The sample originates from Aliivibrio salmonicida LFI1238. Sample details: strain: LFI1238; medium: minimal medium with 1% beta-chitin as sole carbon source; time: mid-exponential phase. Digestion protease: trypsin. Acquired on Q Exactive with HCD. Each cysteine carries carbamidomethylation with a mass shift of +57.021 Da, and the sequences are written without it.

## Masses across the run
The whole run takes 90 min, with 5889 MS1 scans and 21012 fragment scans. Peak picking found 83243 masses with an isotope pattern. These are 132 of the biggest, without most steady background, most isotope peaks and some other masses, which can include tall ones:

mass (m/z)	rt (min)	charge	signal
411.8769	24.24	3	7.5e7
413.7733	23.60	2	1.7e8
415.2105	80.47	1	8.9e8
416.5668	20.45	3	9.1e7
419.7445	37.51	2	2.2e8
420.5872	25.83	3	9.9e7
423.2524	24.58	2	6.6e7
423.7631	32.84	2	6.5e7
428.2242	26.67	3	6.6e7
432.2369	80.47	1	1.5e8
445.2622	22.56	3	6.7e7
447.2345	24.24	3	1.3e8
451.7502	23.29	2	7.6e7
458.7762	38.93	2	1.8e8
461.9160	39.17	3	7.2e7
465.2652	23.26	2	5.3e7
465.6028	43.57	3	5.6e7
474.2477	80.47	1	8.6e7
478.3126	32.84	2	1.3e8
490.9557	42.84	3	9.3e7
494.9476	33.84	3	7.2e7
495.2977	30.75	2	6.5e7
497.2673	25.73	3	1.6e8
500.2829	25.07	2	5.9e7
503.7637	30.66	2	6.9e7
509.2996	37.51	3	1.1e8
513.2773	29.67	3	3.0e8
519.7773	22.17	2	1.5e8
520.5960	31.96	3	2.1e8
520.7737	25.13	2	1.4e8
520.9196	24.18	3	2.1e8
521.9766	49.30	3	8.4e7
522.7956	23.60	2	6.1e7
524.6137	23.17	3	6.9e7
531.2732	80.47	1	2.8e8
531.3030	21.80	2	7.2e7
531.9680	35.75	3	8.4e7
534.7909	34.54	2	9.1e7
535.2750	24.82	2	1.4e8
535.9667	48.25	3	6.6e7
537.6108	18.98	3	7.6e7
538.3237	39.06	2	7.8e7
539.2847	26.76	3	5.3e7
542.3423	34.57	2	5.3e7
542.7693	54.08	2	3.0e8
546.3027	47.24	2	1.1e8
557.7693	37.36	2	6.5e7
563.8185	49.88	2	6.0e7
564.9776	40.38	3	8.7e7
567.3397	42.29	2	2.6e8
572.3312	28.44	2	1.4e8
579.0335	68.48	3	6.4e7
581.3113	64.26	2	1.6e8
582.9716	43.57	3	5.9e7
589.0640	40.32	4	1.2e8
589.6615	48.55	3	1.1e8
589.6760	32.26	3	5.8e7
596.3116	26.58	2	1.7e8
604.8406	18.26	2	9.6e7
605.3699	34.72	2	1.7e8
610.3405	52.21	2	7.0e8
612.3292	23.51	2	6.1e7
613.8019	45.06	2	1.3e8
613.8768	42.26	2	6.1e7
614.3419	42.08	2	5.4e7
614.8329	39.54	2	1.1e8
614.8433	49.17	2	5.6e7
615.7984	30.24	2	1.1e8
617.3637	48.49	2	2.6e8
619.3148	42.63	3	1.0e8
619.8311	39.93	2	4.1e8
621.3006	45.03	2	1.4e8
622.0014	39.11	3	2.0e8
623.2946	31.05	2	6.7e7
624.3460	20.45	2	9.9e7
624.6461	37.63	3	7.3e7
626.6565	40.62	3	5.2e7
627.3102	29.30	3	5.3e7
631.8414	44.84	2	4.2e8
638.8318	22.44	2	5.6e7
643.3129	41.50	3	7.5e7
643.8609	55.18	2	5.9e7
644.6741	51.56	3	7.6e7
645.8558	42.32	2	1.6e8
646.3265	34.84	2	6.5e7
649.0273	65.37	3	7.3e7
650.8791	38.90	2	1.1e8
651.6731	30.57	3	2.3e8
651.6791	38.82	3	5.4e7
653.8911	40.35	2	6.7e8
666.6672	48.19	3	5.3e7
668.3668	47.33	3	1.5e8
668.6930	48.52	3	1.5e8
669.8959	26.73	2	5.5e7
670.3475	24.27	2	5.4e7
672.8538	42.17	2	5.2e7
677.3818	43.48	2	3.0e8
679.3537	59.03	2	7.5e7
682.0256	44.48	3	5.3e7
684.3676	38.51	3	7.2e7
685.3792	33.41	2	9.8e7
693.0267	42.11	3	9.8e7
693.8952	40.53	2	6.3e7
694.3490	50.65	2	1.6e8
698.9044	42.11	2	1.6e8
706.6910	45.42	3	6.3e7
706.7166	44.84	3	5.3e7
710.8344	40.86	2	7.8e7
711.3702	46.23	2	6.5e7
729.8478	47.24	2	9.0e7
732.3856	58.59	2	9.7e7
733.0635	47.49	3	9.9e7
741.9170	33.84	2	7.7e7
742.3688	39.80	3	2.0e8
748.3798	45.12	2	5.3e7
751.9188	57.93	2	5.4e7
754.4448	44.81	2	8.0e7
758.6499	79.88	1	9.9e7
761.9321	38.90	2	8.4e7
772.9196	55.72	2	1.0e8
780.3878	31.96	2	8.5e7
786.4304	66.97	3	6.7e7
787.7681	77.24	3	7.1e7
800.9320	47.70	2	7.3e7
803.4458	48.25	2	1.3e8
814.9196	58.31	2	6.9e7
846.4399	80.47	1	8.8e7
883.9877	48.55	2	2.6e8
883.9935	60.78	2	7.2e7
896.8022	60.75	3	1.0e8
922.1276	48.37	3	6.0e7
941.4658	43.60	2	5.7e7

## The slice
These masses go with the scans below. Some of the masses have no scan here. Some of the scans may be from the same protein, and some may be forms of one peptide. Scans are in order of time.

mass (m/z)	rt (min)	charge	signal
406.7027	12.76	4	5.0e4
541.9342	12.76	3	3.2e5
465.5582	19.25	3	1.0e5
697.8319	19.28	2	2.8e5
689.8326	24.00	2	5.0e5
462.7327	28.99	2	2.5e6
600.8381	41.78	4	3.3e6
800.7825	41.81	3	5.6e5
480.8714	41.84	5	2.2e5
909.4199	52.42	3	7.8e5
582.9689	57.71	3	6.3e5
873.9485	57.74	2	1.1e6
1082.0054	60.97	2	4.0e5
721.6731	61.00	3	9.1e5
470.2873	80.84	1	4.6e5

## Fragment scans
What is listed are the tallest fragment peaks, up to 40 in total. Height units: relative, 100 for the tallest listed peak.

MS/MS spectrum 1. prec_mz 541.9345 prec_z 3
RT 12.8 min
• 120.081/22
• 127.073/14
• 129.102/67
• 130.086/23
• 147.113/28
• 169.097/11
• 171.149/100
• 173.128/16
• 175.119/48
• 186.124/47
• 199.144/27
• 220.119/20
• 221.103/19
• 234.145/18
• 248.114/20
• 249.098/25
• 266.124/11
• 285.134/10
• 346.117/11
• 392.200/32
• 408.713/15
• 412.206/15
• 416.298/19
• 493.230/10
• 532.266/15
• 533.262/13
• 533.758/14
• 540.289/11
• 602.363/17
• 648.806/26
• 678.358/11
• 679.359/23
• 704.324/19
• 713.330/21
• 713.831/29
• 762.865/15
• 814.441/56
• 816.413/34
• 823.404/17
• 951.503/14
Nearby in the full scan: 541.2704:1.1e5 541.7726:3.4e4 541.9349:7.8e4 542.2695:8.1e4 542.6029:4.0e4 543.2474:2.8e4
Interpretation: VVECGQHPDADKLR
Estimated probability: 0.99
Protein: Phenylalanine--tRNA ligase beta subunit (pheT, B6EN07)
Peak labels: 171.149 is a2 | 814.441 is y7 | 175.119 is y1 | 713.831 is y12^2+i | 199.144 is b2 | 648.806 is y11^2 | 713.330 is y12^2 | 704.324 is y12-H2O^2 | 416.298 is y3 | 602.363 is y5 | 762.865 is y13^2 | 951.503 is y8 | 346.117 is CGQ internal | 540.289 is y9^2

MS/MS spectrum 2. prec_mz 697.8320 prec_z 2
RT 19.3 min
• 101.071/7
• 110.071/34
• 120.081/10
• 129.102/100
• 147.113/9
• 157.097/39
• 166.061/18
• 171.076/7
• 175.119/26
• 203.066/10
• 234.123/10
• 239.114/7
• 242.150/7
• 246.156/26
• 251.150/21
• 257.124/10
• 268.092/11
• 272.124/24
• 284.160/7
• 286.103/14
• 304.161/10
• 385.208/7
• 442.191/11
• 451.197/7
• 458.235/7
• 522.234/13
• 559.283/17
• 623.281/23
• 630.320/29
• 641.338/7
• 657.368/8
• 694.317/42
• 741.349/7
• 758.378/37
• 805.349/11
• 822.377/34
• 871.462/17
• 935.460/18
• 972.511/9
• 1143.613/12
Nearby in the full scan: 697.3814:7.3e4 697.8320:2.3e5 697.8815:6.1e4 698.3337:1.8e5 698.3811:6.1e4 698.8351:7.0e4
Interpretation: GVDSTLQATAM(ox)ER
Estimated probability: 0.99
Protein: Phenylalanine--tRNA ligase beta subunit (pheT, B6EN07)
Peak labels: 129.102 is a2 | 694.317 is y6 | 157.097 is b2 | 758.378 is y7-CH4SO | 822.377 is y7 | 630.320 is y6-CH4SO | 175.119 is y1 | 272.124 is b3 | 623.281 is y5 | 935.460 is y8 | 559.283 is y5-CH4SO | 871.462 is y8-CH4SO | 522.234 is y4 | 805.349 is y7-NH3 | 442.191 is b5-H2O | 203.066 is DS internal | 304.161 is y2 | 972.511 is y9-CH4SO | 101.071 is immonium Q | 458.235 is y4-CH4SO | 451.197 is y3 | 242.150 is LQ internal

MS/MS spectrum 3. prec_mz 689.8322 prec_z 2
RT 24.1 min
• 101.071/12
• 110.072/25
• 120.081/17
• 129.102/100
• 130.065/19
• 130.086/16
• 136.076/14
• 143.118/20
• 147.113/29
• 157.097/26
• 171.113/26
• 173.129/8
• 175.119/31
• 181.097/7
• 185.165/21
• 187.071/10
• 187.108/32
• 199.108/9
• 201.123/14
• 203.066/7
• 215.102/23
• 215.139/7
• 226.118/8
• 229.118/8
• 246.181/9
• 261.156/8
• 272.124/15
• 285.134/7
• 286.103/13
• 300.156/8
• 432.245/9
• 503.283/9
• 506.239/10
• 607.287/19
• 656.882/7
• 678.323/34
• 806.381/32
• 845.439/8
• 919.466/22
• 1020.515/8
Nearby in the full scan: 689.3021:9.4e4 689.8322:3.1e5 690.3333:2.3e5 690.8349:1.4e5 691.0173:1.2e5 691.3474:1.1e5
Relative to scan 2, the neutral mass is about 16.00 Da lighter. Recurring here: scan 2's b2, b3 and y1. Moved by the same mass: that scan's y4 to 506.239, y5 to 607.287, y6 to 678.323, y7 to 806.381, y8 to 919.466.
Interpretation: GVDSTLQATAMER
Estimated probability: 0.99
Protein: Phenylalanine--tRNA ligase beta subunit (pheT, B6EN07)
Peak labels: 129.102 is a2 | 678.323 is y6 | 187.108 is VD-CO internal | 806.381 is y7 | 175.119 is y1 | 157.097 is b2 | 215.102 is VD internal | 919.466 is y8 | 607.287 is y5 | 272.124 is b3 | 101.071 is immonium Q | 506.239 is y4 | 1020.515 is y9 | 203.066 is DS internal | 215.139 is TL internal

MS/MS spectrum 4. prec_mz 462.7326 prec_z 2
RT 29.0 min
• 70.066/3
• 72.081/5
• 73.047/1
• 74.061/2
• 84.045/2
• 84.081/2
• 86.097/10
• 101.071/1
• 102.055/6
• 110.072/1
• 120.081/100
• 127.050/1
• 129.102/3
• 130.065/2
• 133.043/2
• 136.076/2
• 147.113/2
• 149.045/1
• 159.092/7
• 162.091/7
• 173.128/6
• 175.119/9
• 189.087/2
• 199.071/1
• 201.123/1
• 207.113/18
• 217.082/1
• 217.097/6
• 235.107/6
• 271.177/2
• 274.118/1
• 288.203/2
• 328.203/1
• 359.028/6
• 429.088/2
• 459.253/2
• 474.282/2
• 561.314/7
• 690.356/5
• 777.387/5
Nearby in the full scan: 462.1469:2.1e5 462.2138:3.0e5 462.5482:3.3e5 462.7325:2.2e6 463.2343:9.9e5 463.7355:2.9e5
Interpretation: FSESWLR
Estimated probability: 0.99
Protein: Phenylalanine--tRNA ligase beta subunit (pheT, B6EN07)
Peak labels: 120.081 is immonium F | 207.113 is a2 | 86.097 is immonium L/I | 175.119 is y1 | 159.092 is immonium W | 561.314 is y4 | 102.055 is immonium E | 217.097 is b2-H2O | 235.107 is b2 | 690.356 is y5 | 777.387 is y6 | 288.203 is y2 | 474.282 is y3 | 84.045 is immonium E-H2O | 271.177 is y2-NH3 | 189.087 is SE-CO internal | 199.071 is SE-H2O internal | 217.082 is SE internal | 274.118 is SW internal

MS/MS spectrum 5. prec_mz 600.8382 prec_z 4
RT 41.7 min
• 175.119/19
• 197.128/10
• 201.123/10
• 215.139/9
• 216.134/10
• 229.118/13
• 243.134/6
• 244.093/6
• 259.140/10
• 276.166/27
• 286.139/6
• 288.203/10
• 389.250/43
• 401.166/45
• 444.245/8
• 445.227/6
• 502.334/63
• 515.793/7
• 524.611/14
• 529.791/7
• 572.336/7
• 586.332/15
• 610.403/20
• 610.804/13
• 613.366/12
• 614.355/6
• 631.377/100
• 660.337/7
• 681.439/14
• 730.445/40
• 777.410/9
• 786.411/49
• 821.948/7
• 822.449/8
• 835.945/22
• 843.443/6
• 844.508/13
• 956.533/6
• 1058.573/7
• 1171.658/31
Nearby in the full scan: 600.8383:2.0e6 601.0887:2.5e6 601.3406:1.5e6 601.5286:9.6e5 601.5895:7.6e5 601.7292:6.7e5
Interpretation: SKLDGLLGHHIPSTDVVEILTR
Estimated probability: 0.99
Protein: Phenylalanine--tRNA ligase beta subunit (pheT, B6EN07)
Peak labels: 631.377 is y5 | 502.334 is y4 | 786.411 is b15^2 | 401.166 is PSTD internal | 389.250 is y3 | 730.445 is y6 | 1171.658 is b11 | 276.166 is y2 | 835.945 is b16^2 | 175.119 is y1 | 586.332 is b11^2 | 524.611 is b15^3 | 229.118 is LD internal | 613.366 is y5-H2O | 216.134 is b2 | 201.123 is LD-CO internal | 259.140 is y2-NH3 | 197.128 is LT-H2O internal | 215.139 is LT internal | 777.410 is b15-H2O^2 | 444.245 is b4 | 1058.573 is b10 | 529.791 is b10^2 | 286.139 is LDG internal | 243.134 is EI internal | 445.227 is LGHH internal | 614.355 is b6

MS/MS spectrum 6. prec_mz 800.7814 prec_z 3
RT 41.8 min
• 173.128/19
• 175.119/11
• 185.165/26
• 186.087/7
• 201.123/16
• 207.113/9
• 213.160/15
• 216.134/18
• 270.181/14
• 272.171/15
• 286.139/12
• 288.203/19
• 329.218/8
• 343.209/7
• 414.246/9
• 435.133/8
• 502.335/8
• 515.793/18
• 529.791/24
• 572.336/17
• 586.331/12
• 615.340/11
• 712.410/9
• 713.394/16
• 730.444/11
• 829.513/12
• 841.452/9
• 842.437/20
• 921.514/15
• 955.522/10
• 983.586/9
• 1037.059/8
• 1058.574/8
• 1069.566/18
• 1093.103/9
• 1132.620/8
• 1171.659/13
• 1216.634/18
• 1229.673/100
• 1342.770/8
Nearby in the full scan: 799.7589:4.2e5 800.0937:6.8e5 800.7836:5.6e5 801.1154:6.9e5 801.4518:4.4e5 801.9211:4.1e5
The same neutral mass as scan 5, in a different charge state and at about the same time. The peaks in common include scan 5's b2, b10, b10^2, b11, b11^2, y1, y4 and y6.
Interpretation: SKLDGLLGHHIPSTDVVEILTR
Estimated probability: 0.90
Protein: Phenylalanine--tRNA ligase beta subunit (pheT, B6EN07)
Peak labels: 1229.673 is y11 | 529.791 is b10^2 | 216.134 is b2 | 921.514 is b9 | 1171.659 is b11 | 286.139 is LDG internal | 829.513 is y7 | 586.331 is b11^2 | 730.444 is y6 | 615.340 is y11^2 | 175.119 is y1 | 1093.103 is y20^2 | 1058.574 is b10 | 1132.620 is y10 | 329.218 is b3 | 502.335 is y4

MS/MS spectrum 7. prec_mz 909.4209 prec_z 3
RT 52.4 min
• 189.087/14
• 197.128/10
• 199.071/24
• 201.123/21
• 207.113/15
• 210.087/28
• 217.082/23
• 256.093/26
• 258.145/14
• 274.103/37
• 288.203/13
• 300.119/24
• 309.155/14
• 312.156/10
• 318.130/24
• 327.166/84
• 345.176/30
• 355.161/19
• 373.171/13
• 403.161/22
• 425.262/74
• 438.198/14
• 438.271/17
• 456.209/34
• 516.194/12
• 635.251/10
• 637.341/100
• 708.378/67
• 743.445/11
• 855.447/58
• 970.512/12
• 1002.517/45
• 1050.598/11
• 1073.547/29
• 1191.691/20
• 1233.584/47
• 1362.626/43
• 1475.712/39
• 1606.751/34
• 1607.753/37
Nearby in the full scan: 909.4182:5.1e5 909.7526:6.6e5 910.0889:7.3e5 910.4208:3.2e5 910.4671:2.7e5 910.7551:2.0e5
Interpretation: ESGVTSETTDIMLECAFFAPDHIR
Estimated probability: 0.99
Protein: Phenylalanine--tRNA ligase beta subunit (pheT, B6EN07)
Peak labels: 637.341 is y5 | 425.262 is y3 | 708.378 is y6 | 855.447 is y7 | 1233.584 is y10 | 1002.517 is y8 | 1362.626 is y11 | 1475.712 is y12 | 274.103 is b3 | 1607.753 is y13+i | 1606.751 is y13 | 456.209 is b5-H2O | 345.176 is a4 | 1073.547 is y9 | 256.093 is b3-H2O | 318.130 is TSE internal | 300.119 is TSE-H2O internal | 199.071 is b2-H2O | 217.082 is b2 | 403.161 is LEC internal | 201.123 is VT internal | 355.161 is b4-H2O | 189.087 is a2 | 258.145 is GVT internal | 373.171 is b4 | 288.203 is y2

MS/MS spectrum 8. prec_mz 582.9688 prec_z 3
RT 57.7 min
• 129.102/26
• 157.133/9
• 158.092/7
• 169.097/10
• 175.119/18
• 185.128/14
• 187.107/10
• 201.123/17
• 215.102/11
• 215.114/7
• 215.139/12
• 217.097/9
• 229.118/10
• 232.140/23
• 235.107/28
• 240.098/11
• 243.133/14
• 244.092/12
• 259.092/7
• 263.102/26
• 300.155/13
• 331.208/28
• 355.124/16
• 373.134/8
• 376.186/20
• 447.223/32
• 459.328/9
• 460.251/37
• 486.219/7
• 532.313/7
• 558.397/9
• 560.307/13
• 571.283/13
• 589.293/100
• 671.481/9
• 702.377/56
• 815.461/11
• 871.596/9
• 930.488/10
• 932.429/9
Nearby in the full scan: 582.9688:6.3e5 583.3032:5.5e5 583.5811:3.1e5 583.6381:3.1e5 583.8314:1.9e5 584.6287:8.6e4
Interpretation: FDIAIEQDLIEEVGR
Estimated probability: 0.99
Protein: Phenylalanine--tRNA ligase beta subunit (pheT, B6EN07)
Peak labels: 589.293 is y5 | 702.377 is y6 | 460.251 is y4 | 447.223 is b4 | 331.208 is y3 | 235.107 is a2 | 263.102 is b2 | 232.140 is y2 | 376.186 is b3 | 175.119 is y1 | 201.123 is DI-CO internal | 355.124 is EQD-H2O internal | 243.133 is IE internal | 185.128 is IA internal | 571.283 is y5-H2O | 300.155 is DIA internal | 560.307 is b5 | 244.092 is QD internal | 215.139 is IE-CO internal | 815.461 is y7 | 930.488 is y8 | 229.118 is DI internal | 157.133 is IA-CO internal | 932.429 is b8 | 373.134 is EQD internal | 215.114 is y2-NH3 | 158.092 is y1-NH3 | 259.092 is EE internal | 486.219 is IEQD internal | 532.313 is a5
Probably mixed in: VDFDGAQLKENLESLLVALKK [z=4] - 215.102 is b2 | 459.328 is y4 | 558.397 is y5 | 671.481 is y6 | 871.596 is y8

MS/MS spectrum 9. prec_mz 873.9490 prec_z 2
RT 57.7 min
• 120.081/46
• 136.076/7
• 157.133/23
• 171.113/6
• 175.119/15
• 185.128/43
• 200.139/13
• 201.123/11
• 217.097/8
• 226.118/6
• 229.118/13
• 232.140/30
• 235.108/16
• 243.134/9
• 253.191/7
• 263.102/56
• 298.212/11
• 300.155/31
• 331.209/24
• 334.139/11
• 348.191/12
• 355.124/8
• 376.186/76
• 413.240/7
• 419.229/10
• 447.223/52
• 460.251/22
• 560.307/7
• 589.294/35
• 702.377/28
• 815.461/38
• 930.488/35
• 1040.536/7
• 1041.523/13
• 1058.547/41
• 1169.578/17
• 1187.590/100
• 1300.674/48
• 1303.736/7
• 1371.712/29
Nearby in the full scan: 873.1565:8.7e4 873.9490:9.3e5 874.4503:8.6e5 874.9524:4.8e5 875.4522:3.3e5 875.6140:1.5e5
The same neutral mass as scan 8, in a different charge state and at about the same time. The peaks in common include scan 8's y1, y2, y3, y4, y5, y6, y7 and y8.
Interpretation: FDIAIEQDLIEEVGR
Estimated probability: 0.99
Protein: Phenylalanine--tRNA ligase beta subunit (pheT, B6EN07)
Peak labels: 1187.590 is y10 | 376.186 is b3 | 263.102 is b2 | 447.223 is b4 | 1300.674 is y11 | 120.081 is immonium F | 185.128 is IA internal | 1058.547 is y9 | 815.461 is y7 | 930.488 is y8 | 589.294 is y5 | 300.155 is DIA internal | 232.140 is y2 | 1371.712 is y12 | 702.377 is y6 | 331.209 is y3 | 157.133 is IA-CO internal | 460.251 is y4 | 1169.578 is y10-H2O | 235.108 is a2 | 175.119 is y1 | 229.118 is DI internal | 1041.523 is y9-NH3 | 348.191 is a3 | 201.123 is DI-CO internal | 298.212 is IAI internal | 419.229 is a4 | 243.134 is IE internal | 1040.536 is y9-H2O | 560.307 is b5 | 413.240 is DIAI internal

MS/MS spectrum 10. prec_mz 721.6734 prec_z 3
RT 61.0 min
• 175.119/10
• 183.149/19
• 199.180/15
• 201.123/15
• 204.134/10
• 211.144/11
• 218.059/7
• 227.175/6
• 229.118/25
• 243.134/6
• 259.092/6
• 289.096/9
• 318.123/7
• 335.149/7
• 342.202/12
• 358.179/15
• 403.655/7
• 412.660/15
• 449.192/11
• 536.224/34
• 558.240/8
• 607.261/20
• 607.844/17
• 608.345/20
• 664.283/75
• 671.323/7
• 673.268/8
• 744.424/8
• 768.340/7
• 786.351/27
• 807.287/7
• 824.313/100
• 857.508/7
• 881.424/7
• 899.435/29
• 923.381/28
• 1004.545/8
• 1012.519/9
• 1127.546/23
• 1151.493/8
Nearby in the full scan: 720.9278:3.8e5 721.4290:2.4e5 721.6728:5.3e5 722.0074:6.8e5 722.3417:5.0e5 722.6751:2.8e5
Interpretation: IDIGEEELLDIVCGASNCR
Estimated probability: 0.99
Protein: Phenylalanine--tRNA ligase beta subunit (pheT, B6EN07)
Peak labels: 824.313 is y7 | 664.283 is y6 | 536.224 is y4 | 899.435 is b8 | 923.381 is y8 | 786.351 is b7 | 229.118 is b2 | 1127.546 is b10 | 607.261 is y5 | 199.180 is LL-CO internal | 201.123 is a2 | 412.660 is y7^2 | 342.202 is b3 | 449.192 is y3 | 175.119 is y1 | 289.096 is CGA internal | 1012.519 is b9 | 1151.493 is y10 | 335.149 is y2 | 807.287 is y7-NH3 | 768.340 is b7-H2O | 403.655 is y7-H2O^2 | 318.123 is y2-NH3 | 218.059 is CG internal | 881.424 is b8-H2O | 243.134 is EL internal | 259.092 is EE internal | 227.175 is LL internal

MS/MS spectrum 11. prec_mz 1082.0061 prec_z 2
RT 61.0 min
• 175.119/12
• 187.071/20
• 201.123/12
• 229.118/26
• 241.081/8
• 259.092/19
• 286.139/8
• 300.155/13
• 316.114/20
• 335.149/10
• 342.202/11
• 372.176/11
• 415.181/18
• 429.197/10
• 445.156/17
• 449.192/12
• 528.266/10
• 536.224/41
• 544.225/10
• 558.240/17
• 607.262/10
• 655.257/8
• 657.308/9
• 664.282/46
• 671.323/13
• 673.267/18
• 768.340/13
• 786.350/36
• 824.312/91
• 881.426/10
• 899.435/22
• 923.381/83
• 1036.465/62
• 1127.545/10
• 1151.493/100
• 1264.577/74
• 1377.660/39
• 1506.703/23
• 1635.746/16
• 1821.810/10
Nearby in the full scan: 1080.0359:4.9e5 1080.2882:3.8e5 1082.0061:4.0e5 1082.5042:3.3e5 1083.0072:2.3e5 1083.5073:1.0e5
Same neutral mass as scan 10, at another charge and at about the same time. Recurring here: that scan's y2, y3, y4, y5, y6, y7, y8 and y10.
Interpretation: IDIGEEELLDIVCGASNCR
Estimated probability: 0.99
Protein: Phenylalanine--tRNA ligase beta subunit (pheT, B6EN07)
Peak labels: 1151.493 is y10 | 824.312 is y7 | 923.381 is y8 | 1264.577 is y11 | 1036.465 is y9 | 664.282 is y6 | 536.224 is y4 | 1377.660 is y12 | 786.350 is b7 | 229.118 is b2 | 1506.703 is y13 | 899.435 is b8 | 316.114 is GEE internal | 187.071 is GE internal | 259.092 is EE internal | 415.181 is DIGE internal | 445.156 is GEEE internal | 1635.746 is y14 | 768.340 is b7-H2O | 300.155 is IGE internal | 175.119 is y1 | 201.123 is a2 | 449.192 is y3 | 372.176 is EEL internal | 342.202 is b3 | 429.197 is IGEE internal | 1821.810 is y16 | 1127.545 is b10 | 335.149 is y2 | 528.266 is b5 | 881.426 is b8-H2O | 607.262 is y5 | 657.308 is b6 | 286.139 is DIG internal | 241.081 is EE-H2O internal

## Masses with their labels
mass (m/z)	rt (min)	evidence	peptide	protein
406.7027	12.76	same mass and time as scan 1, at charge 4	VVECGQHPDADKLR	pheT
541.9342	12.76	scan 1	VVECGQHPDADKLR	pheT
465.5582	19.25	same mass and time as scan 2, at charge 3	GVDSTLQATAM(ox)ER	pheT
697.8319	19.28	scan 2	GVDSTLQATAM(ox)ER	pheT
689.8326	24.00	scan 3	GVDSTLQATAMER	pheT
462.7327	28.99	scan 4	FSESWLR	pheT
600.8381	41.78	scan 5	SKLDGLLGHHIPSTDVVEILTR	pheT
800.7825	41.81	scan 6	SKLDGLLGHHIPSTDVVEILTR	pheT
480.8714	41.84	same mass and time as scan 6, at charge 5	SKLDGLLGHHIPSTDVVEILTR	pheT
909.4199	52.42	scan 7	ESGVTSETTDIMLECAFFAPDHIR	pheT
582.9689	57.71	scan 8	FDIAIEQDLIEEVGR	pheT
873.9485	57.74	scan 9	FDIAIEQDLIEEVGR	pheT
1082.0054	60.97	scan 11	IDIGEEELLDIVCGASNCR	pheT
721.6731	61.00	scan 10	IDIGEEELLDIVCGASNCR	pheT
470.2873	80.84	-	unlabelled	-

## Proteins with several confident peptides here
- Scans 1, 2, 3, 4, 5, 6, 7, 8, 9, 10 and 11: 7 peptides of Phenylalanine--tRNA ligase beta subunit (pheT, B6EN07). These scans cover residues 3-9, 50-63, 67-85, 321-344, 363-375, 411-432 and 453-467 of its 795 residues.